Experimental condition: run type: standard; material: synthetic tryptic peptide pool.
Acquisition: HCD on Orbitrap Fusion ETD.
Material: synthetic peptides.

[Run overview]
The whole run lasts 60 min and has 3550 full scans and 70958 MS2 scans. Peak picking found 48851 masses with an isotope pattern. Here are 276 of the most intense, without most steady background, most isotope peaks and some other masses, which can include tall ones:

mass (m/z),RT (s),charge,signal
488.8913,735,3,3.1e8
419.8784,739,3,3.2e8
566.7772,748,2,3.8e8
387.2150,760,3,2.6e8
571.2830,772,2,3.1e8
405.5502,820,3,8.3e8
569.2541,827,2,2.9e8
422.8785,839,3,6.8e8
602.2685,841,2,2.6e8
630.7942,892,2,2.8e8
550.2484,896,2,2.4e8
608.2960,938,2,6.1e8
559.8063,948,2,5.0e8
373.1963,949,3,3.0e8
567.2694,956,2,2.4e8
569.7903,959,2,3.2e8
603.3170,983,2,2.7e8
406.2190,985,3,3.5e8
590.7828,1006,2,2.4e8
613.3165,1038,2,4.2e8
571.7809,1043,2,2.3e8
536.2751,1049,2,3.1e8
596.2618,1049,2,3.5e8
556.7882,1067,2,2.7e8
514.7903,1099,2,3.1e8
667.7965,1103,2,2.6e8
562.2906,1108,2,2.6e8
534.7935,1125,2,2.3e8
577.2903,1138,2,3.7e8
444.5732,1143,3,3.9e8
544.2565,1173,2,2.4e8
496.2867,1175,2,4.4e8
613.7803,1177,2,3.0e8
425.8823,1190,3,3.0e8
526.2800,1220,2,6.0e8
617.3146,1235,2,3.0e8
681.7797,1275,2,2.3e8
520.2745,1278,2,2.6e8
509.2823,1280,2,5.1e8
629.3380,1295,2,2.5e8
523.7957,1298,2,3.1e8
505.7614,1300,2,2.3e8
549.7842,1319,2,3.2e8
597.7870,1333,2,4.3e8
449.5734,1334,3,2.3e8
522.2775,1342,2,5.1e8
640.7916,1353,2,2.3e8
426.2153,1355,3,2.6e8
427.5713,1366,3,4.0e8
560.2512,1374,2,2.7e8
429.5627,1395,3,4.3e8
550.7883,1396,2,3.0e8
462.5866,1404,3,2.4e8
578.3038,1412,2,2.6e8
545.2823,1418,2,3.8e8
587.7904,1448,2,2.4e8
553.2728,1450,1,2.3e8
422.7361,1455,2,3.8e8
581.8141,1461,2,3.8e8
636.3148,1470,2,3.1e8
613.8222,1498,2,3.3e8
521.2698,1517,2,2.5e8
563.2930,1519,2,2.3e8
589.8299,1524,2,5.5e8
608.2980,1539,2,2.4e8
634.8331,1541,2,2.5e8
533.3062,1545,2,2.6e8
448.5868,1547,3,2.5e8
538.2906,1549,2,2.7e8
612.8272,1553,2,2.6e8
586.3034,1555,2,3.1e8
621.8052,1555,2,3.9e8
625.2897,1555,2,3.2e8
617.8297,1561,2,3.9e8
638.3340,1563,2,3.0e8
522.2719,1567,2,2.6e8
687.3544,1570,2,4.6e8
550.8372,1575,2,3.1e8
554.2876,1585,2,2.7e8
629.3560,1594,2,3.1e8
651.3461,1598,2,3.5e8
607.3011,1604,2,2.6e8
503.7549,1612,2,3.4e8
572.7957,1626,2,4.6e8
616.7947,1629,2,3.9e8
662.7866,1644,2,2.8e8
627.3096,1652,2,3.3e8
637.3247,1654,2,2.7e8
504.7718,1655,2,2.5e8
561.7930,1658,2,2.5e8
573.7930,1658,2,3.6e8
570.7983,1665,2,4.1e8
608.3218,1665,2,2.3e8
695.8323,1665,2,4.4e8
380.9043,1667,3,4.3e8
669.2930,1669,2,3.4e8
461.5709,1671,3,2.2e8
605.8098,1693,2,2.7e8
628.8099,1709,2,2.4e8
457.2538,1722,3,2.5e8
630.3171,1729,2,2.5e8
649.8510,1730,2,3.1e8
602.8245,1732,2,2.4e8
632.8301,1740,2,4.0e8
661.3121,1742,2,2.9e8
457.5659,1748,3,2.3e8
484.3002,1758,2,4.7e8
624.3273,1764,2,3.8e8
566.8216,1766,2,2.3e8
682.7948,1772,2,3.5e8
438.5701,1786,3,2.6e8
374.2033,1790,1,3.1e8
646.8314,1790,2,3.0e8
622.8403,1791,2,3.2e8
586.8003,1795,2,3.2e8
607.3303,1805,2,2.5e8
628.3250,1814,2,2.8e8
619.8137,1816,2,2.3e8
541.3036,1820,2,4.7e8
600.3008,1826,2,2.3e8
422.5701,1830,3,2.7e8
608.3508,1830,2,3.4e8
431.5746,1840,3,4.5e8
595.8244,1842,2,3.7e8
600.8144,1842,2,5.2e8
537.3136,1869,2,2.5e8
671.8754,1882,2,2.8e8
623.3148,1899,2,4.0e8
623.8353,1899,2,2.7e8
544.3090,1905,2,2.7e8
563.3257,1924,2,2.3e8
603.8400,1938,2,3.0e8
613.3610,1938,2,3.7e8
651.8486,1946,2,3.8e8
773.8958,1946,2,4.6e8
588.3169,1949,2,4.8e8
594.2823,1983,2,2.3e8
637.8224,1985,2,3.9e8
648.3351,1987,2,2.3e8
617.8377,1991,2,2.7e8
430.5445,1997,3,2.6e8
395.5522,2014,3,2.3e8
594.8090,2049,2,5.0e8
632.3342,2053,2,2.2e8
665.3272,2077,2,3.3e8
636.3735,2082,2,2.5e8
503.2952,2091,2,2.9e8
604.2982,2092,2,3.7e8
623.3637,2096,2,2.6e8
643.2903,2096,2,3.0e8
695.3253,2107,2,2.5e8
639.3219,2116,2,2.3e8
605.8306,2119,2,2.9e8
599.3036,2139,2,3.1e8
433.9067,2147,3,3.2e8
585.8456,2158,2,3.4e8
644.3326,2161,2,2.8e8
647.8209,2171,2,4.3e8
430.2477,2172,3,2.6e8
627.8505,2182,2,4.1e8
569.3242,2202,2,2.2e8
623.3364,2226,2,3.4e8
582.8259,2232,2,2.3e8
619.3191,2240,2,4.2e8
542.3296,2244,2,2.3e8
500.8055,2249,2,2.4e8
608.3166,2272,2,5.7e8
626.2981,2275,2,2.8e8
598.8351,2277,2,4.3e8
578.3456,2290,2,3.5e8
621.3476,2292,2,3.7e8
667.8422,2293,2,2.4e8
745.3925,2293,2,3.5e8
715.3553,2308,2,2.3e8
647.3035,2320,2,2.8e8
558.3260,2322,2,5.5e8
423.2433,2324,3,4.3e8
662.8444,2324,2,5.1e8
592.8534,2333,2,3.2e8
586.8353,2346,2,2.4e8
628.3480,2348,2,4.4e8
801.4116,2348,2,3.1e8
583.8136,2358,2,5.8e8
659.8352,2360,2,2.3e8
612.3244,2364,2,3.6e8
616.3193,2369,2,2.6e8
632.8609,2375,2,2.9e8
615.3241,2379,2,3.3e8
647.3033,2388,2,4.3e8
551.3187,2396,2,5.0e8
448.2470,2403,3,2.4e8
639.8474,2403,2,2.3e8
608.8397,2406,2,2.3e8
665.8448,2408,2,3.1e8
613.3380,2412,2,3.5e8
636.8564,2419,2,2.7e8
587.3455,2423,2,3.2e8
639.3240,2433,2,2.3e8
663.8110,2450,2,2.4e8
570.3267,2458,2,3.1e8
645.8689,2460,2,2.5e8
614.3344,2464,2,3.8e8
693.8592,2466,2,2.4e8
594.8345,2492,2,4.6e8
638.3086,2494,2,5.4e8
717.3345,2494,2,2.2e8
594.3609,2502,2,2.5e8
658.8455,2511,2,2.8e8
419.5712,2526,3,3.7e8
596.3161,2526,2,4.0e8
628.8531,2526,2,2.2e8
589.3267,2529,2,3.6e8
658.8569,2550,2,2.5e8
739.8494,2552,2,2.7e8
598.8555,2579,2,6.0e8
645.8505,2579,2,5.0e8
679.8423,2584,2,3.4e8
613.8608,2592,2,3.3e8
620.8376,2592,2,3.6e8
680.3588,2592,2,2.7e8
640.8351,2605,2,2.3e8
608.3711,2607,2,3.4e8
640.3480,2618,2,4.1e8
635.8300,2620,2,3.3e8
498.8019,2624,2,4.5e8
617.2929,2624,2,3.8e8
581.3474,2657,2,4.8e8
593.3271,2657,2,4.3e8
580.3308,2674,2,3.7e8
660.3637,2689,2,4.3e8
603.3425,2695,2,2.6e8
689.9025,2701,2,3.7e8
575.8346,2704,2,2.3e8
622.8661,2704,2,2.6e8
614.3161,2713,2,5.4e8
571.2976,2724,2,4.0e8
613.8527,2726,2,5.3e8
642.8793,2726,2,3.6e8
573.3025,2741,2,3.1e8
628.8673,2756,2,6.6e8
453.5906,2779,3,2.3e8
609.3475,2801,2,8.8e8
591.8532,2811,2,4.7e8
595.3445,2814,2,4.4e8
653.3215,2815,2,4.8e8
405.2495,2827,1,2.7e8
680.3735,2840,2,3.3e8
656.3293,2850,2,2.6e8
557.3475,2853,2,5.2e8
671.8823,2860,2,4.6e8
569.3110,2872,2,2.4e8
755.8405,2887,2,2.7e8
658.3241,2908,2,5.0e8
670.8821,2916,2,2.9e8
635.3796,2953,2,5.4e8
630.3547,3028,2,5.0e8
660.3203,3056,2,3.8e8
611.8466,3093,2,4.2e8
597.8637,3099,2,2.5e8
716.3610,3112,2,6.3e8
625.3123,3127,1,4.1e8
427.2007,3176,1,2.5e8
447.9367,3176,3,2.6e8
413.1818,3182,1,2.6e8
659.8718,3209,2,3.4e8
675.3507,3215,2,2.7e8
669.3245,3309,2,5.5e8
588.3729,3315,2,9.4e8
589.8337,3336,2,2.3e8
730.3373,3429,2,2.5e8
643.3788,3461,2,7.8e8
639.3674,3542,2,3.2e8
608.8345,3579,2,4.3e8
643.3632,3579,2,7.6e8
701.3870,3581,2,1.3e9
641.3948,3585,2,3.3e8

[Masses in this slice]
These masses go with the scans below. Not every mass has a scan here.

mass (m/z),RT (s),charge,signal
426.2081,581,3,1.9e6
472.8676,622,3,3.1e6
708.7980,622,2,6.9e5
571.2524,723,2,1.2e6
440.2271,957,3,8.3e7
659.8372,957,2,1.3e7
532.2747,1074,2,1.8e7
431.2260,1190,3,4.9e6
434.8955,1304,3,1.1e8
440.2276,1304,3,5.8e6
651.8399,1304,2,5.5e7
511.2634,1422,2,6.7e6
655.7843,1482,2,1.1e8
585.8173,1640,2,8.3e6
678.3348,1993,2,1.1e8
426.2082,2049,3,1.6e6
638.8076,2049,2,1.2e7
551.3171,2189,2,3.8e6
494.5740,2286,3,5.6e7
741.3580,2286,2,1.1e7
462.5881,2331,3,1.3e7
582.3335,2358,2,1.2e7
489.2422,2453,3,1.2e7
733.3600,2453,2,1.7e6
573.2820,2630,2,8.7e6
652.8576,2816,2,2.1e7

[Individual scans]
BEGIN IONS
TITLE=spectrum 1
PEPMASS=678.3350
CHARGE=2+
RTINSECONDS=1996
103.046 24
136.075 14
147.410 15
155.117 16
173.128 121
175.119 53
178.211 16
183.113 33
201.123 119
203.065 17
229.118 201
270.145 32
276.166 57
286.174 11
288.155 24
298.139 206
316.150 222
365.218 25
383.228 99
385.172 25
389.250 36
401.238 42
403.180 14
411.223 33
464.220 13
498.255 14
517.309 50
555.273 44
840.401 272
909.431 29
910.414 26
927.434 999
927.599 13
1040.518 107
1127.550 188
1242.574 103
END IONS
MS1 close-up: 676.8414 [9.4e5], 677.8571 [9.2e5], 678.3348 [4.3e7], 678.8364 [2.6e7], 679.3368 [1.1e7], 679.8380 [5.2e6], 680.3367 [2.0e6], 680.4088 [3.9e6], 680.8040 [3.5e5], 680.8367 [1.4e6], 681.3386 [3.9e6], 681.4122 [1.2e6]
Peak labels: y1 +R at 175.119 | y2 +T at 276.166 | y3 +L at 389.250 | y4 +Q at 517.309 | y6 +YC(cam) at 840.401 | y7 +S at 927.434 | y7 2+ at 464.220 | y8 +I at 1040.518 | y9 +S at 1127.550 | y10 +D at 1242.574 | b2 +LD at 229.118 | b3 +S at 316.150 | y7-H2O at 909.431 | y7-NH3 at 910.414 | y9-H2O 2+ at 555.273 | b3-H2O at 298.139 | b4-H2O at 411.223 | b5-H2O at 498.255 | a2 at 201.123 | a3 at 288.155 | int. DS at 203.065 | int. DSIS at 403.180 | immonium Y at 136.075
Top hit: LDSISYC(cam)QLTR - 99%

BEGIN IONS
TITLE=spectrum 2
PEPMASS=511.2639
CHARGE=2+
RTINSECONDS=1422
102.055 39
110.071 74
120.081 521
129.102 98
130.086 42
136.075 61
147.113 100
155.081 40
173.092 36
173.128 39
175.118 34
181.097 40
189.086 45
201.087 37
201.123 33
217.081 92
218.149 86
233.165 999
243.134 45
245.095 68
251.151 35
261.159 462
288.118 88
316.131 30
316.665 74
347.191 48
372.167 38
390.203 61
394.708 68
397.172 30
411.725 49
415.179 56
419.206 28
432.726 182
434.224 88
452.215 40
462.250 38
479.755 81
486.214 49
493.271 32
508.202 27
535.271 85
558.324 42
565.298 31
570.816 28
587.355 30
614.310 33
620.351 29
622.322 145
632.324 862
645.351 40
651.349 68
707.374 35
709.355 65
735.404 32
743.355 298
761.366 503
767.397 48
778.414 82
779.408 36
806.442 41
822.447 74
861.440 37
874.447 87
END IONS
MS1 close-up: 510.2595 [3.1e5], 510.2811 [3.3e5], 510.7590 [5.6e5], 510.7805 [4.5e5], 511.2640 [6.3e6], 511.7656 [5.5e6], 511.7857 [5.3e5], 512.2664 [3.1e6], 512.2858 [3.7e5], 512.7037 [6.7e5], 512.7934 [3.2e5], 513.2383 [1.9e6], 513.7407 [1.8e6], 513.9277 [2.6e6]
Peak labels: y1 +K at 147.113 | y2 +A at 218.149 | y3 +E at 347.191 | y4 +S at 434.224 | y5 +T at 535.271 | y6 +P at 632.324 | y6 2+ at 316.665 | y7 +E at 761.366 | y8 +L at 874.447 | b2 +FL at 261.159 | b3 +E at 390.203 | y1-H2O at 129.102 | y1-NH3 at 130.086 | y2-NH3 at 201.123 | y6-H2O at 614.310 | y7-H2O at 743.355 | a2 at 233.165 | int. EA-CO at 173.092 | int. TS at 189.086 | int. EA at 201.087 | int. SE at 217.081 | int. LE at 243.134 | int. SEA at 288.118 | int. EPTS at 415.179 | int. PTSEA at 486.214 | immonium E at 102.055 | immonium F at 120.081
Top hit: FLEPTSEAK - 99%

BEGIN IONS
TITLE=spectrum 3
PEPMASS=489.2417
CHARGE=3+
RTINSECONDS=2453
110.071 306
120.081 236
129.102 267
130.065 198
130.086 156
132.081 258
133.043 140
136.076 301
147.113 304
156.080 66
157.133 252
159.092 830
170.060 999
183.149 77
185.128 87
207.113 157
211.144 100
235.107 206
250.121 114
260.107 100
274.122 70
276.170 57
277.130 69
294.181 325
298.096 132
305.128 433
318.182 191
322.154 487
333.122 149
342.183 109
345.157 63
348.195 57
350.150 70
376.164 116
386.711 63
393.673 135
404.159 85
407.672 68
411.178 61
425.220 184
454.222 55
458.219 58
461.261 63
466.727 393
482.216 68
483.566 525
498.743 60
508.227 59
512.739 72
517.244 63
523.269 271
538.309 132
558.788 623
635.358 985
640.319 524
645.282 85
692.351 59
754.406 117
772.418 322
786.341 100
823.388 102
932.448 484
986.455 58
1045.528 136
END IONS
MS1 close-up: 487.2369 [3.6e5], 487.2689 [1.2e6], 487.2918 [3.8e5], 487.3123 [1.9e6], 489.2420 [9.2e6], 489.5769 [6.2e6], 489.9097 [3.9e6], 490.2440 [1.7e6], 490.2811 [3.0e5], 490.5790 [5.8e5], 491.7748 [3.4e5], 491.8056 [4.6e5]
Peak labels: y1 +K at 147.113 | y2 +F at 294.181 | y3 +M at 425.220 | y4 +L at 538.309 | y5 +P at 635.358 | y5 2+ at 318.182 | y6 +H at 772.418 | y6 2+ at 386.711 | y7 +C(cam) at 932.448 | y7 2+ at 466.727 | y8 +I at 1045.528 | y8 2+ at 523.269 | y9 2+ +A at 558.788 | y10 2+ +Y at 640.319 | b2 +WY at 350.150 | y1-H2O at 129.102 | y1-NH3 at 130.086 | y2-H2O at 276.170 | y7-NH3 2+ at 458.219 | a2 at 322.154 | precursor-NH3 3+ at 483.566 | int. AI-CO at 157.133 | int. PL-CO at 183.149 | int. AI at 185.128 | int. YA-CO at 207.113 | int. PL at 211.144 | int. YA at 235.107 | int. IC(cam) at 274.122 | int. C(cam)H at 298.096 | int. PLM at 342.183 | int. AIC(cam) at 345.157 | int. YAI at 348.195 | int. IC(cam)H at 411.178 | int. AIC(cam)H at 482.216 | int. YAIC(cam) at 508.227 | immonium H at 110.071 | immonium F at 120.081 | immonium C(cam) at 133.043 | immonium Y at 136.076 | immonium W at 159.092
Top hit: WYAIC(cam)HPLMFK - 99%

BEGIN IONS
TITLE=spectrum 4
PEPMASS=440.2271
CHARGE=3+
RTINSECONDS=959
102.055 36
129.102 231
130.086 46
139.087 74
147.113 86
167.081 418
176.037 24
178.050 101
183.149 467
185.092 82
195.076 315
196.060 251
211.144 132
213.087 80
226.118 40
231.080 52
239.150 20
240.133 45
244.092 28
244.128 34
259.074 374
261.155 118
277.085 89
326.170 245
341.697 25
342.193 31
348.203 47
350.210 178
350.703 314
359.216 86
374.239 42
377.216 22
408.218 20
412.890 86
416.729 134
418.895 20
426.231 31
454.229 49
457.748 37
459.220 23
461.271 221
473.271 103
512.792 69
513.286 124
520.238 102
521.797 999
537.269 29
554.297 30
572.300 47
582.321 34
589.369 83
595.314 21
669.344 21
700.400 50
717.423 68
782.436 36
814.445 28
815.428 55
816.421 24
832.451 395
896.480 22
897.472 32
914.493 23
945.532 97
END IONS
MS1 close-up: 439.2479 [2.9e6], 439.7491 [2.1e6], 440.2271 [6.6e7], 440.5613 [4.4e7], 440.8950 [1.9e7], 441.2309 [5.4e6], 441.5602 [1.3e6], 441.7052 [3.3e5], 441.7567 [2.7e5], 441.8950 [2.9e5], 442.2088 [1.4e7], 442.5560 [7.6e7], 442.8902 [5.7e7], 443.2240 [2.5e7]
Peak labels: y1 +K at 147.113 | y2 +N at 261.155 | y3 +L at 374.239 | y4 +S at 461.271 | y5 +K at 589.369 | y6 +Q at 717.423 | y6 2+ at 359.216 | y7 +D at 832.451 | y7 2+ at 416.729 | y8 +I at 945.532 | y8 2+ at 473.271 | y9 2+ +P at 521.797 | y9 3+ at 348.203 | y10 2+ +M(ox) at 595.314 | b2 +EM(ox) at 277.085 | y1-H2O at 129.102 | y1-NH3 at 130.086 | y2-NH3 at 244.128 | y6-NH3 at 700.400 | y6-H2O 2+ at 350.210 | y6-NH3 2+ at 350.703 | y7-H2O at 814.445 | y7-NH3 at 815.428 | y7-NH3 2+ at 408.218 | y9-H2O 2+ at 512.792 | y9-NH3 2+ at 513.286 | b2-CH4SO at 213.087 | b2-H2O at 259.074 | a1 at 102.055 | precursor-CH4SO 3+ at 418.895 | int. PI-CO at 183.149 | int. PI at 211.144 | int. DQ at 244.092 | int. PID at 326.170 | int. PIDQ at 454.229 | int. DQKS at 459.220 | int. PIDQK at 582.321 | y7-NH3 M+1 at 816.421
Top hit: EM(ox)PIDQKSLNK - 99%

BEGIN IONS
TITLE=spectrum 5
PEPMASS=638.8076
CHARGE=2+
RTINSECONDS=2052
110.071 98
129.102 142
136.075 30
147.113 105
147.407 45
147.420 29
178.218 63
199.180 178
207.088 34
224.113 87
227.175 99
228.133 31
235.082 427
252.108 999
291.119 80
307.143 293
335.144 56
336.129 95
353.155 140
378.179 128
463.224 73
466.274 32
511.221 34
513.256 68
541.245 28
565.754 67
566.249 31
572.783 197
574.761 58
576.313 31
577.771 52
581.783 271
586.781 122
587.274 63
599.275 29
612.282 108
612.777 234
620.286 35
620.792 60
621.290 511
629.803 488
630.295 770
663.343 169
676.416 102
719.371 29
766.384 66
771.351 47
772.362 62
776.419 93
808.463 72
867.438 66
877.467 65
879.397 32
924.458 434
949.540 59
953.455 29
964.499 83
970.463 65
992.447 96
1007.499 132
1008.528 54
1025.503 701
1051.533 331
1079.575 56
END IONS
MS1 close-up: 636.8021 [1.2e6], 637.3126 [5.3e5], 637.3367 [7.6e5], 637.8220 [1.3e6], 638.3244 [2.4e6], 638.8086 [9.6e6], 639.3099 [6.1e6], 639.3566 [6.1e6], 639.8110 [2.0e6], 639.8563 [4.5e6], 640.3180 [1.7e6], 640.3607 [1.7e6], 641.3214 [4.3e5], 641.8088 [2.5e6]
Peak labels: y1 +K at 147.113 | y2 +C(cam) at 307.143 | y3 +A at 378.179 | y4 +Y at 541.245 | y6 +KP at 766.384 | y7 +T at 867.438 | y8 +G at 924.458 | y9 +T at 1025.503 | y9 2+ at 513.256 | y10 2+ +H at 581.783 | b2 +NH at 252.108 | b3 +T at 353.155 | b5 +GT at 511.221 | b9 at 970.463 | b10 2+ +C(cam) at 565.754 | y1-H2O at 129.102 | y9-H2O at 1007.499 | y10-H2O 2+ at 572.783 | b2-NH3 at 235.082 | b3-H2O at 335.144 | b3-NH3 at 336.129 | b9-NH3 at 953.455 | a2 at 224.113 | precursor-H2O 2+ at 629.803 | precursor-NH3 2+ at 630.295 | immonium H at 110.071 | immonium Y at 136.075 | b10 2+ M+1 at 566.249
Top hit: NHTGTKPYAC(cam)K - 99%
Further peaks fit a co-eluting peptide: LLSSTLSLSSNR (2+, m/z 639.36): b2 at 227.175 | y4 at 463.224 | y5 at 576.313 | y6 at 663.343 | y7 at 776.419 | y8 at 877.467 | y9 at 964.499 | y10 at 1051.533

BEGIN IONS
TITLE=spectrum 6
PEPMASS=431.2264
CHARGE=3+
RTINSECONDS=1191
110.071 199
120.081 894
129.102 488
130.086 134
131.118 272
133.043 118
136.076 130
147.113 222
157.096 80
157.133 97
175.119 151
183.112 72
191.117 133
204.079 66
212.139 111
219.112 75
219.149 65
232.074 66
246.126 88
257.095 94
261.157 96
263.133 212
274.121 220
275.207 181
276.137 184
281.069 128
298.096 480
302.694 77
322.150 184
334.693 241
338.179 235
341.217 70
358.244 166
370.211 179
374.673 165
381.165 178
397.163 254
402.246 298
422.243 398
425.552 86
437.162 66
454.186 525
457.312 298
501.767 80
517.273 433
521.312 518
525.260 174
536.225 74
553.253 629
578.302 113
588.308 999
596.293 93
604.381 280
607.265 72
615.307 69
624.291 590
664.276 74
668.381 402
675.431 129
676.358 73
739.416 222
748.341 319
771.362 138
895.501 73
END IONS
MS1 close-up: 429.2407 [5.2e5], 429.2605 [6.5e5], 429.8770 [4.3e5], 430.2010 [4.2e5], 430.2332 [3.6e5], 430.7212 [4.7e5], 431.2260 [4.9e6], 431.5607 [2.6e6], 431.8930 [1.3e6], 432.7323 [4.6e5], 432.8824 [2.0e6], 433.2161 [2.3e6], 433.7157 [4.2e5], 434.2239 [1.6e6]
Peak labels: y1 +K at 147.113 | y2 +K at 275.207 | y3 +M(ox) at 422.243 | y4 +V at 521.312 | y4 2+ at 261.157 | y5 +F at 668.381 | y5 2+ at 334.693 | y6 +A at 739.416 | y6 2+ at 370.211 | y8 +GV at 895.501 | b3 +HVC(cam) at 397.163 | b4 +G at 454.186 | b5 +V at 553.253 | b6 +A at 624.291 | b7 +F at 771.362 | y1-H2O at 129.102 | y1-NH3 at 130.086 | y3-CH4SO at 358.244 | y4-CH4SO at 457.312 | y5-CH4SO at 604.381 | y5-CH4SO 2+ at 302.694 | a5 at 525.260 | a6 at 596.293 | precursor-NH3 3+ at 425.552 | int. GV at 157.096 | int. AF-CO at 191.117 | int. AF at 219.112 | int. M(ox)K at 276.137 | immonium H at 110.071 | immonium F at 120.081 | immonium C(cam) at 133.043
Top hit: HVC(cam)GVAFVM(ox)KK - 90%; else HC(cam)VGVAFVM(ox)KK - 10%
These differ by one swap of neighbours.

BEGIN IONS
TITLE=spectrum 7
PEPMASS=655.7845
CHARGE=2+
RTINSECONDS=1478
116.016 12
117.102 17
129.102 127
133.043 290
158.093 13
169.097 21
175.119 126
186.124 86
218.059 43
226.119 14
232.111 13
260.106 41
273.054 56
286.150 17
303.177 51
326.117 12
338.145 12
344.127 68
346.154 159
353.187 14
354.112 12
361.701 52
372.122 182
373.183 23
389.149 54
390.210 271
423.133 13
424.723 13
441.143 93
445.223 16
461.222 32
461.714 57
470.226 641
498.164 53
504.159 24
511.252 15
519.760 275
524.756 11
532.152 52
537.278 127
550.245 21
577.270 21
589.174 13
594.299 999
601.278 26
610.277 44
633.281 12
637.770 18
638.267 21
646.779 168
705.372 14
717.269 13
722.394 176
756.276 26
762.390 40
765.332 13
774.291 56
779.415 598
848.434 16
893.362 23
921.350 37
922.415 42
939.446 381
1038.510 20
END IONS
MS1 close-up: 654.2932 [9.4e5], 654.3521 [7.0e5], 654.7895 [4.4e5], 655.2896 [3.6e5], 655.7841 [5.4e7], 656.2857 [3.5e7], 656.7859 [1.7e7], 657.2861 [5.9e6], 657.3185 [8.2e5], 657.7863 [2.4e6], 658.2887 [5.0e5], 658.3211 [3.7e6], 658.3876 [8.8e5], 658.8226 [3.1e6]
Peak labels: y1 +R at 175.119 | y2 +Q at 303.177 | y3 +S at 390.210 | y4 +F at 537.278 | y5 +G at 594.299 | y6 +K at 722.394 | y6 2+ at 361.701 | y7 +G at 779.415 | y8 +C(cam) at 939.446 | y8 2+ at 470.226 | y9 +V at 1038.510 | y9 2+ at 519.760 | b2 +C(pyrocam)E at 273.054 | b3 +V at 372.122 | b4 +C(cam) at 532.152 | b5 +G at 589.174 | b6 +K at 717.269 | b7 +G at 774.291 | b8 +F at 921.350 | y1-NH3 at 158.093 | y2-NH3 at 286.150 | y3-NH3 at 373.183 | y5-NH3 at 577.270 | y6-NH3 at 705.372 | y6-NH3 2+ at 353.187 | y7-NH3 at 762.390 | y8-NH3 at 922.415 | y8-H2O 2+ at 461.222 | y8-NH3 2+ at 461.714 | y9-NH3 2+ at 511.252 | b3-H2O at 354.112 | b7-H2O at 756.276 | a1 at 116.016 | a3 at 344.127 | a4 at 504.159 | a8 at 893.362 | precursor-H2O 2+ at 646.779 | int. GK at 186.124 | int. C(cam)G at 218.059 | int. VC(cam)-CO at 232.111 | int. VC(cam) at 260.106 | int. C(cam)GK at 346.154 | int. EVC(cam) at 389.149 | int. VC(cam)GK at 445.223 | immonium C(cam) at 133.043
Top hit: C(pyrocam)EVC(cam)GKGFSQR - 75%; else something else - 25%

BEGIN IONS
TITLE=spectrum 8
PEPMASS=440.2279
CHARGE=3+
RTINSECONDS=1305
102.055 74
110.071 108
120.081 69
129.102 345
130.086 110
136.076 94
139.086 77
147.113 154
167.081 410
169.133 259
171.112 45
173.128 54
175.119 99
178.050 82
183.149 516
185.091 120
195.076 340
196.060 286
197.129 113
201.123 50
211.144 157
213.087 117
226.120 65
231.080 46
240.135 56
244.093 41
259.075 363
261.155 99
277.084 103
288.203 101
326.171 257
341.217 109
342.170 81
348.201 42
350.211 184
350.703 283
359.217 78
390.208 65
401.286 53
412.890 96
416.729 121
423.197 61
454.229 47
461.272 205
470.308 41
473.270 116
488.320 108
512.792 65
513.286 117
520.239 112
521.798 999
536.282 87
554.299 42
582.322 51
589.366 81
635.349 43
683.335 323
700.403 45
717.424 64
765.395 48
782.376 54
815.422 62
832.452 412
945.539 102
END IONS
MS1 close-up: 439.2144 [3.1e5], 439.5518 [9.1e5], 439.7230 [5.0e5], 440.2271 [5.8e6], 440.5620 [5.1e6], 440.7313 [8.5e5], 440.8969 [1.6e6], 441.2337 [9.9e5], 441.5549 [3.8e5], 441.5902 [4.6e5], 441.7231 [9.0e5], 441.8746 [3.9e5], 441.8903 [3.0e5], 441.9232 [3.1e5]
The same precursor as scan 4, but 6 min later. The peaks in common include scan 4's y6, y6 2+, y7, y7 2+, y8, y8 2+, y9 2+ and y9 3+.
Peak labels: y1 +K at 147.113 | y2 +N at 261.155 | y4 +SL at 461.272 | y5 +K at 589.366 | y6 +Q at 717.424 | y6 2+ at 359.217 | y7 +D at 832.452 | y7 2+ at 416.729 | y8 +I at 945.539 | y8 2+ at 473.270 | y9 2+ +P at 521.798 | y9 3+ at 348.201 | b2 +EM(ox) at 277.084 | y1-H2O at 129.102 | y1-NH3 at 130.086 | y6-NH3 at 700.403 | y6-H2O 2+ at 350.211 | y6-NH3 2+ at 350.703 | y7-NH3 at 815.422 | y9-H2O 2+ at 512.792 | y9-NH3 2+ at 513.286 | b2-CH4SO at 213.087 | b2-H2O at 259.075 | a1 at 102.055 | int. SL-CO at 173.128 | int. PI-CO at 183.149 | int. SL at 201.123 | int. PI at 211.144 | int. DQ at 244.093 | int. PID at 326.171 | int. PIDQ at 454.229 | int. PIDQK at 582.322
Top hit: EM(ox)PIDQKSLNK - 99%

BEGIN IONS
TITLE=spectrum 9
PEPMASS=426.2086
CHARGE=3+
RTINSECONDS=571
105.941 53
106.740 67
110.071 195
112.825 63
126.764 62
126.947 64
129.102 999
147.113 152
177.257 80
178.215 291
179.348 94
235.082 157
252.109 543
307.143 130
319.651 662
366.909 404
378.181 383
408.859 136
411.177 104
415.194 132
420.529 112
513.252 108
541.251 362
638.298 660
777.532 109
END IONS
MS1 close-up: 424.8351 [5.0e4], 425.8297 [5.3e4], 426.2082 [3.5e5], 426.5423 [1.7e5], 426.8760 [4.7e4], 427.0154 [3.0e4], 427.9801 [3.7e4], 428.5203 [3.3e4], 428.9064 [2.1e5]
The same neutral mass as scan 5, in a different charge state, but 25 min earlier. Shared peaks include that scan's b2, y1, y2, y3 and y9 2+.
Peak labels: y1 +K at 147.113 | y2 +C(cam) at 307.143 | y3 +A at 378.181 | y5 +PY at 638.298 | y5 2+ at 319.651 | y9 2+ at 513.252 | b2 +NH at 252.109 | y1-H2O at 129.102 | b2-NH3 at 235.082 | precursor-NH3 3+ at 420.529 | immonium H at 110.071
Top hit: NHTGTKPYAC(cam)K - 99%

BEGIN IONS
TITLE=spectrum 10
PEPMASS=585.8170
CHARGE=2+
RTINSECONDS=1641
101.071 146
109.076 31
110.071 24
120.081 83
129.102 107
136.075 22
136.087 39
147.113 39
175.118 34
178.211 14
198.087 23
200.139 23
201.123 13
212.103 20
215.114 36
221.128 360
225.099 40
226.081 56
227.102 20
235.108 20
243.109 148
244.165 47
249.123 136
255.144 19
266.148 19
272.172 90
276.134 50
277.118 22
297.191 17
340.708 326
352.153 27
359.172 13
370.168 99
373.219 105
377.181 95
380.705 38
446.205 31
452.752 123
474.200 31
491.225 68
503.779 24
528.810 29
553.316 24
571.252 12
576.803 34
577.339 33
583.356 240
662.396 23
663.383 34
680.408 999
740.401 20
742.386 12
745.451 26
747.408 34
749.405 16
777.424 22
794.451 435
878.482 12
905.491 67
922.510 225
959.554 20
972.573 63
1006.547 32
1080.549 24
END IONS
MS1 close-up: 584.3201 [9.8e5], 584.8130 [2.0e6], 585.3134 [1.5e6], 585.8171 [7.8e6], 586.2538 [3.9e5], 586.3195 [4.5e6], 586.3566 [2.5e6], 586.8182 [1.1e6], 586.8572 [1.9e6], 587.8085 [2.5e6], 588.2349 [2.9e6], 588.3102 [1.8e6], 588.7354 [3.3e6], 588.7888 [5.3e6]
Peak labels: y1 +R at 175.118 | y2 +P at 272.172 | y3 +T at 373.219 | y5 +PI at 583.356 | y6 +P at 680.408 | y6 2+ at 340.708 | y7 +N at 794.451 | y8 +Q at 922.510 | b2 +TF at 249.123 | b3 +Q at 377.181 | b4 +N at 491.225 | y2-NH3 at 255.144 | y6-H2O at 662.396 | y6-NH3 at 663.383 | y7-NH3 at 777.424 | y8-NH3 at 905.491 | y8-H2O 2+ at 452.752 | b3-H2O at 359.172 | b4-NH3 at 474.200 | b5-NH3 at 571.252 | a2 at 221.128 | int. NP at 212.103 | int. QN-CO at 215.114 | int. QN at 243.109 | int. FQ at 276.134 | immonium Q at 101.071 | immonium F at 120.081
Top hit: TFQNPPITPR - 99%

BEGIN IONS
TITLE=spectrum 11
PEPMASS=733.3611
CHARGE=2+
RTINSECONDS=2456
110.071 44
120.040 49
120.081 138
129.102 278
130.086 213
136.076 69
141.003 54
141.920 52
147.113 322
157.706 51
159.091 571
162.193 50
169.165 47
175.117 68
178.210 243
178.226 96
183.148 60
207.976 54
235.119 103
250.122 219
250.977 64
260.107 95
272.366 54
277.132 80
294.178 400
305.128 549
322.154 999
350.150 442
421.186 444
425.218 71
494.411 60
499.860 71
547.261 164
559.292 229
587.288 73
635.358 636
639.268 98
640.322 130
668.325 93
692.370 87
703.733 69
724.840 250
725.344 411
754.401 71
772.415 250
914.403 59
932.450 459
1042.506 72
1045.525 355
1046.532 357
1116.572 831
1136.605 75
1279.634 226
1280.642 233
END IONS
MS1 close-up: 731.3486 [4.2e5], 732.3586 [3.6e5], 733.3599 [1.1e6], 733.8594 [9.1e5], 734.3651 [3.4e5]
Same neutral mass as scan 3, in a different charge state and at about the same time. The peaks in common include scan 3's y1, y2, y3, y5, y6, y7, y8 and y10 2+.
Peak labels: y1 +K at 147.113 | y2 +F at 294.178 | y3 +M at 425.218 | y5 +PL at 635.358 | y6 +H at 772.415 | y7 +C(cam) at 932.450 | y8 +I at 1045.525 | y9 +A at 1116.572 | y10 +Y at 1279.634 | y10 2+ at 640.322 | b2 +WY at 350.150 | b3 +A at 421.186 | y1-H2O at 129.102 | y1-NH3 at 130.086 | a2 at 322.154 | precursor-NH3 2+ at 724.840 | int. HP at 235.119 | immonium H at 110.071 | immonium F at 120.081 | immonium Y at 136.076 | immonium W at 159.091 | precursor-NH3 2+ M+1 at 725.344 | y8 M+1 at 1046.532 | y10 M+1 at 1280.642
Top hit: WYAIC(cam)HPLMFK - 99%

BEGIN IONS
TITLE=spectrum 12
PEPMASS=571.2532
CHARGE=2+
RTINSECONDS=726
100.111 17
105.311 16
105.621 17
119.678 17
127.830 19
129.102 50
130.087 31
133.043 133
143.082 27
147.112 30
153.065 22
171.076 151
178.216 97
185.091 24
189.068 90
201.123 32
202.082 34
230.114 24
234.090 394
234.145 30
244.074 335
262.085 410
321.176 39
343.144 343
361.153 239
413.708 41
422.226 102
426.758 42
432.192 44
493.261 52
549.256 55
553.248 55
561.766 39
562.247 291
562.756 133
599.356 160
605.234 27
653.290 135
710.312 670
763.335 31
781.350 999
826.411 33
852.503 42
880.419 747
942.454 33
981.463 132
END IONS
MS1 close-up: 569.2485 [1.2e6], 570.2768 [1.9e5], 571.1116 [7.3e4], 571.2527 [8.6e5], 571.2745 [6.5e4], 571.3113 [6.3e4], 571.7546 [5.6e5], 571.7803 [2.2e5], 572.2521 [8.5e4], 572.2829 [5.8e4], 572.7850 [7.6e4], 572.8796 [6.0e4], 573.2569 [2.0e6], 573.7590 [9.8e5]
Peak labels: y1 +K at 147.112 | y2 +S at 234.145 | y3 +S at 321.176 | y4 +T at 422.226 | y5 +A at 493.261 | y6 +C(cam) at 653.290 | y7 +G at 710.312 | y8 +A at 781.350 | y9 +V at 880.419 | y10 +T at 981.463 | b2 +C(cam)T at 262.085 | b3 +V at 361.153 | b4 +A at 432.192 | y1-H2O at 129.102 | y1-NH3 at 130.087 | y8-H2O at 763.335 | b2-H2O at 244.074 | b3-H2O at 343.144 | a1 at 133.043 | a2 at 234.090 | precursor-H2O 2+ at 562.247 | int. TV at 201.123 | precursor-H2O 2+ M+1 at 562.756
Top hit: C(cam)TVAGC(cam)ATSSK - 99%

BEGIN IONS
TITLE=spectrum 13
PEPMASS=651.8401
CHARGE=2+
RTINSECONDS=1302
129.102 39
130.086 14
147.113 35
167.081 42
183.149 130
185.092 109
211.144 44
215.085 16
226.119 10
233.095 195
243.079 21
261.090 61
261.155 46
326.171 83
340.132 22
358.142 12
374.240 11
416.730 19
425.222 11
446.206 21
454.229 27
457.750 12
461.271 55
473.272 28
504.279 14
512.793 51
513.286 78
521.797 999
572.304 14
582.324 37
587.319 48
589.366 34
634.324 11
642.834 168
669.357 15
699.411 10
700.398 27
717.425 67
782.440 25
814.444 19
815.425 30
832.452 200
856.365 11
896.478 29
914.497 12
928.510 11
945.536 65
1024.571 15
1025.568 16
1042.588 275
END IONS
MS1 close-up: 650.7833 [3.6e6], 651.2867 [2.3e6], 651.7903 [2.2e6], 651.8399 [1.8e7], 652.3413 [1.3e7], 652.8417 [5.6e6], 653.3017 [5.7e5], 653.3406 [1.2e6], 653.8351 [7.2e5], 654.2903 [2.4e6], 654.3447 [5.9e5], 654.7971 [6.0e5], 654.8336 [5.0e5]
Relative to scan 4, the neutral mass is about 15.99 Da lighter. Recurring here: that scan's y4, y5, y6, y7, y7 2+, y8, y8 2+ and y9 2+. Moved by the same mass, divided by the ion's charge: that scan's b2 to 261.090, y10 2+ to 587.319.
Peak labels: y1 +K at 147.113 | y2 +N at 261.155 | y3 +L at 374.240 | y4 +S at 461.271 | y5 +K at 589.366 | y6 +Q at 717.425 | y7 +D at 832.452 | y7 2+ at 416.730 | y8 +I at 945.536 | y8 2+ at 473.272 | y9 +P at 1042.588 | y9 2+ at 521.797 | y10 2+ +M at 587.319 | b2 +EM at 261.090 | b3 +P at 358.142 | y1-H2O at 129.102 | y1-NH3 at 130.086 | y6-H2O at 699.411 | y6-NH3 at 700.398 | y7-H2O at 814.444 | y7-NH3 at 815.425 | y8-NH3 at 928.510 | y9-H2O at 1024.571 | y9-NH3 at 1025.568 | y9-H2O 2+ at 512.793 | y9-NH3 2+ at 513.286 | b2-H2O at 243.079 | b3-H2O at 340.132 | a2 at 233.095 | precursor-H2O 2+ at 642.834 | int. PI-CO at 183.149 | int. PI at 211.144 | int. PID at 326.171 | int. PIDQ at 454.229 | int. PIDQK at 582.324 | int. PIDQKS at 669.357
Top hit: EMPIDQKSLNK - 99%

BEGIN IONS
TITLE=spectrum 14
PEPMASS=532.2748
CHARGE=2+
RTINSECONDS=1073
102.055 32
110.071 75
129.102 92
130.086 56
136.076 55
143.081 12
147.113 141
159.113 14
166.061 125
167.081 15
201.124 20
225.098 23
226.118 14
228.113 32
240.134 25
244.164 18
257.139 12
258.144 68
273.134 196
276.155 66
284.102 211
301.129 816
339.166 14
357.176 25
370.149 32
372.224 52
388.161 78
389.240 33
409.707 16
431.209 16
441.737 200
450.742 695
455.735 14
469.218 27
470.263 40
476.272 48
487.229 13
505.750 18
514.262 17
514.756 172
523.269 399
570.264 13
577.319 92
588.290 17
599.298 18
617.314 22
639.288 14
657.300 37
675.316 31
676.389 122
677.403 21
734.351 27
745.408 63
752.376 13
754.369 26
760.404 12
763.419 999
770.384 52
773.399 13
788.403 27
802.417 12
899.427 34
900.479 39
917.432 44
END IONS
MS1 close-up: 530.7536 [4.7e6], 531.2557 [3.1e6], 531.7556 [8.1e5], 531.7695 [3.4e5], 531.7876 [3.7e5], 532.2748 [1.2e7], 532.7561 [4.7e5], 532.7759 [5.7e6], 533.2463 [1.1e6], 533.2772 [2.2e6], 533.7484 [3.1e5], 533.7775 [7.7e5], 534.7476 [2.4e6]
Peak labels: y1 +K at 147.113 | y2 +E at 276.155 | y3 +L at 389.240 | y4 +S at 476.272 | y5 +T at 577.319 | y6 +V at 676.389 | y7 +S at 763.419 | y8 +H at 900.479 | y8 2+ at 450.742 | b2 +YH at 301.129 | b3 +S at 388.161 | b4 +V at 487.229 | b6 +TS at 675.316 | b7 +L at 788.403 | b8 +E at 917.432 | y1-H2O at 129.102 | y1-NH3 at 130.086 | y2-H2O at 258.144 | y7-H2O at 745.408 | y8-H2O 2+ at 441.737 | b3-H2O at 370.149 | b4-H2O at 469.218 | b5-H2O at 570.264 | b6-H2O at 657.300 | b7-H2O at 770.384 | b8-H2O at 899.427 | a2 at 273.134 | a7 at 760.404 | precursor-H2O 2+ at 523.269 | int. VT at 201.124 | int. HS at 225.098 | int. TSLE at 431.209 | immonium E at 102.055 | immonium H at 110.071 | immonium Y at 136.076 | y6 M+1 at 677.403
Top hit: YHSVTSLEK - 99%

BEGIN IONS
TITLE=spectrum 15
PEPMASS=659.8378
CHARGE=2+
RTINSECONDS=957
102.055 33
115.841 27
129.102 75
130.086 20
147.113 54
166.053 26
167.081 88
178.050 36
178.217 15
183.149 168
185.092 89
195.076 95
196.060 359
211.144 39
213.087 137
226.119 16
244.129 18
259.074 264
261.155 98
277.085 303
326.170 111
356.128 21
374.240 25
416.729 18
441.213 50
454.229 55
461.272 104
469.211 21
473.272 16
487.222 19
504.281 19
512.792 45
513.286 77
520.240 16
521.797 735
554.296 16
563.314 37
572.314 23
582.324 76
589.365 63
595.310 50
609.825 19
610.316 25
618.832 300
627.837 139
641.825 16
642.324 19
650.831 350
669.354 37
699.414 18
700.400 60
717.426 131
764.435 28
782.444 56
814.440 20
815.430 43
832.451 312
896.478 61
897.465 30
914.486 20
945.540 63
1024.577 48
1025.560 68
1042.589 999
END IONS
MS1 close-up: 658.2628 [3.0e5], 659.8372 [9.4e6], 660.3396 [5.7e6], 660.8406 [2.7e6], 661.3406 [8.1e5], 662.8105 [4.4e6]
Same neutral mass as scan 8, at another charge, but 6 min earlier. Recurring here: that scan's y4, y5, y6, y7, y7 2+, y8, y8 2+ and y9 2+.
Peak labels: y1 +K at 147.113 | y2 +N at 261.155 | y3 +L at 374.240 | y4 +S at 461.272 | y5 +K at 589.365 | y6 +Q at 717.426 | y7 +D at 832.451 | y7 2+ at 416.729 | y8 +I at 945.540 | y8 2+ at 473.272 | y9 +P at 1042.589 | y9 2+ at 521.797 | y10 2+ +M(ox) at 595.310 | b2 +EM(ox) at 277.085 | b4 +PI at 487.222 | y1-H2O at 129.102 | y1-NH3 at 130.086 | y2-NH3 at 244.129 | y6-H2O at 699.414 | y6-NH3 at 700.400 | y7-H2O at 814.440 | y7-NH3 at 815.430 | y9-H2O at 1024.577 | y9-NH3 at 1025.560 | y9-H2O 2+ at 512.792 | y9-NH3 2+ at 513.286 | y10-CH4SO 2+ at 563.314 | b2-CH4SO at 213.087 | b2-H2O at 259.074 | b3-H2O at 356.128 | b4-H2O at 469.211 | a1 at 102.055 | precursor-CH4SO 2+ at 627.837 | precursor-H2O 2+ at 650.831 | int. PI-CO at 183.149 | int. PI at 211.144 | int. PID at 326.170 | int. PIDQ at 454.229 | int. PIDQK at 582.324 | int. PIDQKS at 669.354
Top hit: EM(ox)PIDQKSLNK - 99%

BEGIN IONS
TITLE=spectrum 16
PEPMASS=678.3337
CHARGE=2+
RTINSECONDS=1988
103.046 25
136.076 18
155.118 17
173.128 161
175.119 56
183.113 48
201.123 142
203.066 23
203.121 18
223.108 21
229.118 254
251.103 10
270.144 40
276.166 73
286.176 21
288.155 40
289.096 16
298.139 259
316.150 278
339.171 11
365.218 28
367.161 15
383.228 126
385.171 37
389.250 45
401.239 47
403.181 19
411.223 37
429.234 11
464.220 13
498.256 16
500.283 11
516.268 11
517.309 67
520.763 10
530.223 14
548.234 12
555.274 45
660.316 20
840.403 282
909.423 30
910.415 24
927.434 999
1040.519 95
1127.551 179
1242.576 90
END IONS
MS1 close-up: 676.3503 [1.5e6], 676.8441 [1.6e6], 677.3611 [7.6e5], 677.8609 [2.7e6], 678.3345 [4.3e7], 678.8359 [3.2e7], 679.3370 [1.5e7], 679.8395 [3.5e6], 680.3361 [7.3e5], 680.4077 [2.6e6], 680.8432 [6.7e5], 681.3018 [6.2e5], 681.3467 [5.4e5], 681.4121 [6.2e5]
Same precursor as scan 1 and at about the same time. Recurring here: that scan's y3, y4, y6, y7, y7 2+, y8, y9 and y10.
Peak labels: y1 +R at 175.119 | y2 +T at 276.166 | y3 +L at 389.250 | y4 +Q at 517.309 | y5 2+ +C(cam) at 339.171 | y6 +Y at 840.403 | y7 +S at 927.434 | y7 2+ at 464.220 | y8 +I at 1040.519 | y8 2+ at 520.763 | y9 +S at 1127.551 | y10 +D at 1242.576 | b2 +LD at 229.118 | b3 +S at 316.150 | b4 +I at 429.234 | b5 +S at 516.268 | y4-NH3 at 500.283 | y5-NH3 at 660.316 | y7-H2O at 909.423 | y7-NH3 at 910.415 | y9-H2O 2+ at 555.274 | b3-H2O at 298.139 | b4-H2O at 411.223 | b5-H2O at 498.256 | a2 at 201.123 | a3 at 288.155 | a4 at 401.239 | int. DS at 203.066 | int. SY-CO at 223.108 | int. SY at 251.103 | int. C(cam)Q at 289.096 | int. DSIS at 403.181 | immonium Y at 136.076
Top hit: LDSISYC(cam)QLTR - 99%

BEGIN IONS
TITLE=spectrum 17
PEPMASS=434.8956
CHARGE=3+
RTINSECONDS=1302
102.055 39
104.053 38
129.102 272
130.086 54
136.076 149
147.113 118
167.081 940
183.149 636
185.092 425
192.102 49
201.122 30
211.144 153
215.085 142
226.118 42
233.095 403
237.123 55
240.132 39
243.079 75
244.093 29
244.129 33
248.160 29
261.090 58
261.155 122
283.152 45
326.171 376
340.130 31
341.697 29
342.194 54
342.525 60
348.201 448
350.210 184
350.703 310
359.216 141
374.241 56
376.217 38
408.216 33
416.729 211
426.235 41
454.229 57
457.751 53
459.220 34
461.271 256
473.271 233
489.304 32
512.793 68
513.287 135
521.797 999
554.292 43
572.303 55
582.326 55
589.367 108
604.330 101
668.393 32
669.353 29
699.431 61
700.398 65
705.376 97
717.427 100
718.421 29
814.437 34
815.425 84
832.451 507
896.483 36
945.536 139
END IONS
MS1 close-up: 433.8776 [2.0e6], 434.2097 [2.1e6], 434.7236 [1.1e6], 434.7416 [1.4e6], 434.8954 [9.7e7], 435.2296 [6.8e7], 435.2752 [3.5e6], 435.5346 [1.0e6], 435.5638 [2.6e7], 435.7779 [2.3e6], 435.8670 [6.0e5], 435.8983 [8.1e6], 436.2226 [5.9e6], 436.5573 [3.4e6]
The same neutral mass as scan 13, in a different charge state and at about the same time. The peaks in common include scan 13's y4, y5, y6, y7, y7 2+, y8, y8 2+ and y9 2+.
Peak labels: y1 +K at 147.113 | y2 +N at 261.155 | y3 +L at 374.241 | y4 +S at 461.271 | y5 +K at 589.367 | y6 +Q at 717.427 | y6 2+ at 359.216 | y7 +D at 832.451 | y7 2+ at 416.729 | y8 +I at 945.536 | y8 2+ at 473.271 | y9 2+ +P at 521.797 | y9 3+ at 348.201 | b2 +EM at 261.090 | y1-H2O at 129.102 | y1-NH3 at 130.086 | y2-NH3 at 244.129 | y6-NH3 at 700.398 | y6-H2O 2+ at 350.210 | y6-NH3 2+ at 350.703 | y7-H2O at 814.437 | y7-NH3 at 815.425 | y7-NH3 2+ at 408.216 | y9-H2O 2+ at 512.793 | y9-NH3 2+ at 513.287 | b2-H2O at 243.079 | b3-H2O at 340.130 | a1 at 102.055 | a2 at 233.095 | int. PI-CO at 183.149 | int. SL at 201.122 | int. PI at 211.144 | int. DQ at 244.093 | int. PID at 326.171 | int. PIDQ at 454.229 | int. DQKS at 459.220 | int. PIDQK at 582.326 | int. PIDQKS at 669.353 | immonium M at 104.053 | y6 M+1 at 718.421
Top hit: EMPIDQKSLNK - 99%

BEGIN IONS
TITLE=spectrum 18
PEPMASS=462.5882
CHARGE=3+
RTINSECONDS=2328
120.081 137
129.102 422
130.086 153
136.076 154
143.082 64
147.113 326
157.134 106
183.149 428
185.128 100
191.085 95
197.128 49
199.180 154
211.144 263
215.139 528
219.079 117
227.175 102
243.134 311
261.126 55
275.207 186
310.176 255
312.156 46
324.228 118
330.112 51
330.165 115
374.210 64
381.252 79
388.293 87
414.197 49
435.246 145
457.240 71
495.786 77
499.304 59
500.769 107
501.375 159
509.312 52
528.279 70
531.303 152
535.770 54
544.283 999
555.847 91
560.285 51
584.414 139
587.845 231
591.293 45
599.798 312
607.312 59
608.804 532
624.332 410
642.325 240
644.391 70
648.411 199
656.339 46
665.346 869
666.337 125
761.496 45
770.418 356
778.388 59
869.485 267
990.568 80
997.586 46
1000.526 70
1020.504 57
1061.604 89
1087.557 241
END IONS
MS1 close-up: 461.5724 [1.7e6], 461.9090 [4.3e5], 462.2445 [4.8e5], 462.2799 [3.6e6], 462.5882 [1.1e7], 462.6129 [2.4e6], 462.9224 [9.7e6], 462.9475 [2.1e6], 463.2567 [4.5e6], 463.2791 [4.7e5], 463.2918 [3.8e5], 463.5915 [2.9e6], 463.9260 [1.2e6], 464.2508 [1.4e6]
Peak labels: y1 +K at 147.113 | y2 +K at 275.207 | y3 +I at 388.293 | y5 +YP at 648.411 | y6 +I at 761.496 | y6 2+ at 381.252 | y1-H2O at 129.102 | y1-NH3 at 130.086 | immonium Y at 136.076
Top hit: KN(deam)HDEIYPIKK - 60%; else KNHDEIYPIKK at M+1 - 20%; else something else - 20%
Deamidation and a 13C precursor both add about 1 Da.

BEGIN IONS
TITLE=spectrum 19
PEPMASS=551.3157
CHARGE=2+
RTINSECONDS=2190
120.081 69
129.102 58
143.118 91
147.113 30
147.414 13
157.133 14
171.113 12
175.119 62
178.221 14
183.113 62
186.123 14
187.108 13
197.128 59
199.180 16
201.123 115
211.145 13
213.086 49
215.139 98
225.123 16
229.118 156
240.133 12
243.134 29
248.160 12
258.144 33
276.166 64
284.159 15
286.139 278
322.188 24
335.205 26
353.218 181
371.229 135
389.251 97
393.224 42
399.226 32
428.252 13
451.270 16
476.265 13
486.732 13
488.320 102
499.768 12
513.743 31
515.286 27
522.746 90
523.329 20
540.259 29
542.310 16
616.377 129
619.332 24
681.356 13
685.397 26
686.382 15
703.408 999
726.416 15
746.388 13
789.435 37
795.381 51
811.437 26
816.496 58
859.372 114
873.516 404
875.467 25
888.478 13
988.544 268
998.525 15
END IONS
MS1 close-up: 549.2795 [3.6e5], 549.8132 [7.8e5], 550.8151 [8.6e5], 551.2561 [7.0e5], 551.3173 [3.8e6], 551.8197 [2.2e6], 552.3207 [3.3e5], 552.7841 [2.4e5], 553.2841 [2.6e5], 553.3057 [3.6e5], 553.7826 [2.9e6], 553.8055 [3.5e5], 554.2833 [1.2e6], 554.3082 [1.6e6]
Peak labels: y1 +R at 175.119 | y2 +T at 276.166 | y3 +L at 389.251 | y4 +V at 488.320 | y5 +Q at 616.377 | y6 +S at 703.408 | y7 +I at 816.496 | y8 +G at 873.516 | y9 +D at 988.544 | b2 +LD at 229.118 | b3 +G at 286.139 | b4 +I at 399.226 | y6-H2O at 685.397 | y6-NH3 at 686.382 | y8-H2O 2+ at 428.252 | a2 at 201.123 | a3 at 258.144 | a4 at 371.229 | precursor-H2O 2+ at 542.310 | int. GI-CO at 143.118 | int. GI at 171.113 | int. LT-H2O at 197.128 | int. LT at 215.139
Top hit: LDGISQVLTR - 99%

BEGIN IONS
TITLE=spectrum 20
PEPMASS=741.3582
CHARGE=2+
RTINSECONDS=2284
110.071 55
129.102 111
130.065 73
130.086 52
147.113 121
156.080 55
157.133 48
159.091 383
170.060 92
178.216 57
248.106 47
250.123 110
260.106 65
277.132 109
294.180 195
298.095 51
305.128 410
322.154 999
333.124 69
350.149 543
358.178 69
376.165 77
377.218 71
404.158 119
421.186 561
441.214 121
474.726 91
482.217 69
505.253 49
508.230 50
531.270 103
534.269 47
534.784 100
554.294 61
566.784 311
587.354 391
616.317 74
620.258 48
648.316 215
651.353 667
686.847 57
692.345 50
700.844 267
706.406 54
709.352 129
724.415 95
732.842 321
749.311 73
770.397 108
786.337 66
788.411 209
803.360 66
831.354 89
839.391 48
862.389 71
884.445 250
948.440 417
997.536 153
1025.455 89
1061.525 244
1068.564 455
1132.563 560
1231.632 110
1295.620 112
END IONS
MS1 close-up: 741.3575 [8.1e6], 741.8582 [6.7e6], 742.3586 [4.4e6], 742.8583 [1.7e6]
Compared with scan 11, the neutral mass is about 15.99 Da heavier. The peaks in common include scan 11's b2, b3, y1 and y2. Shifted by that mass: scan 11's y3 to 441.214, y5 to 651.353, y6 to 788.411, y7 to 948.440, y8 to 1061.525.
Peak labels: y1 +K at 147.113 | y2 +F at 294.180 | y3 +M(ox) at 441.214 | y4 +L at 554.294 | y5 +P at 651.353 | y6 +H at 788.411 | y7 +C(cam) at 948.440 | y7 2+ at 474.726 | y8 +I at 1061.525 | y8 2+ at 531.270 | y9 +A at 1132.563 | y9 2+ at 566.784 | y10 +Y at 1295.620 | y10 2+ at 648.316 | b2 +WY at 350.149 | b3 +A at 421.186 | b4 +I at 534.269 | b6 +C(cam)H at 831.354 | y1-H2O at 129.102 | y1-NH3 at 130.086 | y3-CH4SO at 377.218 | y5-CH4SO at 587.354 | y6-CH4SO at 724.415 | y7-CH4SO at 884.445 | y8-CH4SO at 997.536 | y9-CH4SO at 1068.564 | y9-CH4SO 2+ at 534.784 | y10-CH4SO at 1231.632 | y10-CH4SO 2+ at 616.317 | a2 at 322.154 | a6 at 803.360 | precursor-CH4SO 2+ at 709.352 | precursor-NH3 2+ at 732.842 | int. C(cam)H at 298.095 | int. PLM(ox) at 358.178 | int. AIC(cam)H at 482.217 | int. PLM(ox)F at 505.253 | int. IC(cam)HP at 508.230 | immonium H at 110.071 | immonium W at 159.091
Top hit: WYAIC(cam)HPLM(ox)FK - 99%

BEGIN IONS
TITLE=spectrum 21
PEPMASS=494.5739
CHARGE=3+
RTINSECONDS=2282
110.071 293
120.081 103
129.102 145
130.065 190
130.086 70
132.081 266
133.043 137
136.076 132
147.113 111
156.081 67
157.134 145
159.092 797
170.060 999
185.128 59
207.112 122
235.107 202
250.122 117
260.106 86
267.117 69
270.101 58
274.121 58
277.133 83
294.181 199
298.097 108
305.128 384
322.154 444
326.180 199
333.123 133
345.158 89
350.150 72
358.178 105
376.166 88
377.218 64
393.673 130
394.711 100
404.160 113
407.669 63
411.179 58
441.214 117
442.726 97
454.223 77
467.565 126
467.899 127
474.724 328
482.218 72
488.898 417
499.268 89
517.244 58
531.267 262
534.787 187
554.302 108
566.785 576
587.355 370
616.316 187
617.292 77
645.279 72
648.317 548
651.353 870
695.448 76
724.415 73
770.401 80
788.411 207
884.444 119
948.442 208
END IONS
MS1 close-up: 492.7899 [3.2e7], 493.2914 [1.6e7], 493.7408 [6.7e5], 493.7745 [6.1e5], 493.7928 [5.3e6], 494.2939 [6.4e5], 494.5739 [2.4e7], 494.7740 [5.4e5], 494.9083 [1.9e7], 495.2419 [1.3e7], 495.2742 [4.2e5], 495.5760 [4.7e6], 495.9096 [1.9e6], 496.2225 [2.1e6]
Same neutral mass as scan 20, in a different charge state and at about the same time. Recurring here: scan 20's y4, y5, y6, y7, y7 2+, y8 2+, y9 2+ and y10 2+.
Peak labels: y1 +K at 147.113 | y2 +F at 294.181 | y3 +M(ox) at 441.214 | y4 +L at 554.302 | y5 +P at 651.353 | y5 2+ at 326.180 | y6 +H at 788.411 | y6 2+ at 394.711 | y7 +C(cam) at 948.442 | y7 2+ at 474.724 | y8 2+ +I at 531.267 | y9 2+ +A at 566.785 | y10 2+ +Y at 648.317 | b2 +WY at 350.150 | y1-H2O at 129.102 | y1-NH3 at 130.086 | y3-CH4SO at 377.218 | y5-CH4SO at 587.355 | y6-CH4SO at 724.415 | y7-CH4SO at 884.444 | y7-CH4SO 2+ at 442.726 | y8-CH4SO 2+ at 499.268 | y9-CH4SO 2+ at 534.787 | y10-CH4SO 2+ at 616.316 | a2 at 322.154 | precursor-NH3 3+ at 488.898 | int. AI-CO at 157.134 | int. AI at 185.128 | int. YA-CO at 207.112 | int. YA at 235.107 | int. C(cam)H-CO at 270.101 | int. IC(cam) at 274.121 | int. C(cam)H at 298.097 | int. AIC(cam) at 345.158 | int. PLM(ox) at 358.178 | int. IC(cam)H at 411.179 | int. AIC(cam)H at 482.218 | immonium H at 110.071 | immonium F at 120.081 | immonium C(cam) at 133.043 | immonium Y at 136.076 | immonium W at 159.092
Top hit: WYAIC(cam)HPLM(ox)FK - 99%

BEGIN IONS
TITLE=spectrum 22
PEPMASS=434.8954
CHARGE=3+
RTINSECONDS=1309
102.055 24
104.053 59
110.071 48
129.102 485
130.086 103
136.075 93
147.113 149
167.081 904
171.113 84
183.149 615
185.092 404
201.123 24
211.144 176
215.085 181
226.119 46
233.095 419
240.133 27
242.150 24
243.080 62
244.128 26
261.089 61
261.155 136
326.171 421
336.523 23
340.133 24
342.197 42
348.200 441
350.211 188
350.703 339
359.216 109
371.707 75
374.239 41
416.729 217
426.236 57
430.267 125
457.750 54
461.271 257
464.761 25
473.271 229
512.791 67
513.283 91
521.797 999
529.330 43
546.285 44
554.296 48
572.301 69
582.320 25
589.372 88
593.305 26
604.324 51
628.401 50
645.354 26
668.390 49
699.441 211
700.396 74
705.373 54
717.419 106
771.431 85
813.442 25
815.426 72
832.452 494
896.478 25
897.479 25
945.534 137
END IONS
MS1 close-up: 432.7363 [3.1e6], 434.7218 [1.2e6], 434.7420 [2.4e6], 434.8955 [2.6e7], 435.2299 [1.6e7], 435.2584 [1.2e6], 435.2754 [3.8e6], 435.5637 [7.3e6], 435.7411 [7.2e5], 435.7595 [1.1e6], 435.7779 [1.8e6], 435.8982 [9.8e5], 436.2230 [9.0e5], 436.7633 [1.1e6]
The same precursor as scan 17 and at about the same time. Recurring here: that scan's y6, y6 2+, y7, y7 2+, y8, y8 2+, y9 2+ and y9 3+.
Peak labels: y1 +K at 147.113 | y2 +N at 261.155 | y3 +L at 374.239 | y4 +S at 461.271 | y5 +K at 589.372 | y6 +Q at 717.419 | y6 2+ at 359.216 | y7 +D at 832.452 | y7 2+ at 416.729 | y8 +I at 945.534 | y8 2+ at 473.271 | y9 2+ +P at 521.797 | y9 3+ at 348.200 | b2 +EM at 261.089 | y1-H2O at 129.102 | y1-NH3 at 130.086 | y2-NH3 at 244.128 | y6-NH3 at 700.396 | y6-H2O 2+ at 350.211 | y6-NH3 2+ at 350.703 | y7-NH3 at 815.426 | y8-NH3 2+ at 464.761 | y9-H2O 2+ at 512.791 | y9-NH3 2+ at 513.283 | b2-H2O at 243.080 | b3-H2O at 340.133 | a1 at 102.055 | a2 at 233.095 | int. PI-CO at 183.149 | int. SL at 201.123 | int. PI at 211.144 | int. PID at 326.171 | int. PIDQK at 582.320 | immonium M at 104.053
Top hit: EMPIDQKSLNK - 99%

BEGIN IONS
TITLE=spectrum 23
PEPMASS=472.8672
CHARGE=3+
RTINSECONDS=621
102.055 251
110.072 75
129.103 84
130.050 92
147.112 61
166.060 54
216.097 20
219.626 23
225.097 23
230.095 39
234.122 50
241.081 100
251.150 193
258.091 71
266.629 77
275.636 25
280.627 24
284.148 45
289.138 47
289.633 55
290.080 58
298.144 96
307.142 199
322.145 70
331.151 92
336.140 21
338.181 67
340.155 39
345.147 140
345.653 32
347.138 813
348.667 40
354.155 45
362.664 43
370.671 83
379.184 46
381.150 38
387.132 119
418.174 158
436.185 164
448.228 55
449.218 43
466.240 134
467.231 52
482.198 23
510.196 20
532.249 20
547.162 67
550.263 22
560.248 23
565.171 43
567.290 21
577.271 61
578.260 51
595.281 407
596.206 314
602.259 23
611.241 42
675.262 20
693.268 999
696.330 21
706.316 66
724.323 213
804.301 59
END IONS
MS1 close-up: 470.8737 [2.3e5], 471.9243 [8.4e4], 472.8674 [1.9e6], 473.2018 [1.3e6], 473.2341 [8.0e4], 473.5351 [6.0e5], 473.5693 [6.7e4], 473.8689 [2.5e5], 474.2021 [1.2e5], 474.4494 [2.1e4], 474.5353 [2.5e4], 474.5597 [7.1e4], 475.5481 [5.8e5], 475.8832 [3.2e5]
Peak labels: y1 +K at 147.112 | y2 +C(cam) at 307.142 | y3 +E at 436.185 | y5 +PC(cam) at 693.268 | y5 2+ at 347.138 | b2 +IH at 251.150 | b3 +S at 338.181 | b4 +Q at 466.240 | b5 +E at 595.281 | b5 2+ at 298.144 | b6 +E at 724.323 | b6 2+ at 362.664 | y1-H2O at 129.103 | y3-H2O at 418.174 | y5-H2O at 675.262 | y6-H2O at 804.301 | b4-H2O at 448.228 | b4-NH3 at 449.218 | b5-H2O at 577.271 | b5-NH3 at 578.260 | b5-H2O 2+ at 289.138 | b5-NH3 2+ at 289.633 | b6-H2O at 706.316 | b6-NH3 2+ at 354.155 | b8-H2O 2+ at 482.198 | a5 at 567.290 | a6 at 696.330 | int. SQ at 216.097 | int. HS at 225.097 | int. PC(cam)-CO at 230.095 | int. PC(cam) at 258.091 | int. C(cam)E at 290.080 | int. EPC(cam) at 387.132 | int. PC(cam)EC(cam) at 547.162 | immonium E at 102.055 | immonium H at 110.072
Top hit: IHSQEEPC(cam)EC(cam)K - 99%

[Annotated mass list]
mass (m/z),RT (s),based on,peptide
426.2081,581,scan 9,NHTGTKPYAC(cam)K
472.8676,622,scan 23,IHSQEEPC(cam)EC(cam)K
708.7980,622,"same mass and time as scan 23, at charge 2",IHSQEEPC(cam)EC(cam)K
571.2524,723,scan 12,C(cam)TVAGC(cam)ATSSK
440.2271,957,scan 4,EM(ox)PIDQKSLNK
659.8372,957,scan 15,EM(ox)PIDQKSLNK
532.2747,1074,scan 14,YHSVTSLEK
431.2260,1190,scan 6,HVC(cam)GVAFVM(ox)KK
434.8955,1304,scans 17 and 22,EMPIDQKSLNK
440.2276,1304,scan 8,EM(ox)PIDQKSLNK
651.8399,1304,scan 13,EMPIDQKSLNK
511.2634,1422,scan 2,FLEPTSEAK
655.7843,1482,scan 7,C(pyrocam)EVC(cam)GKGFSQR (uncertain)
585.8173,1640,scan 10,TFQNPPITPR
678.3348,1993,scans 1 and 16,LDSISYC(cam)QLTR
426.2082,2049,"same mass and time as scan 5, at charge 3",NHTGTKPYAC(cam)K
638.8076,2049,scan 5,NHTGTKPYAC(cam)K
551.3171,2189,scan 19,LDGISQVLTR
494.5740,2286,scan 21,WYAIC(cam)HPLM(ox)FK
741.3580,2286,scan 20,WYAIC(cam)HPLM(ox)FK
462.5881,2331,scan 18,KN(deam)HDEIYPIKK (uncertain)
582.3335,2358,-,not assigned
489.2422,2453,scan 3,WYAIC(cam)HPLMFK
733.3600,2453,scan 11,WYAIC(cam)HPLMFK
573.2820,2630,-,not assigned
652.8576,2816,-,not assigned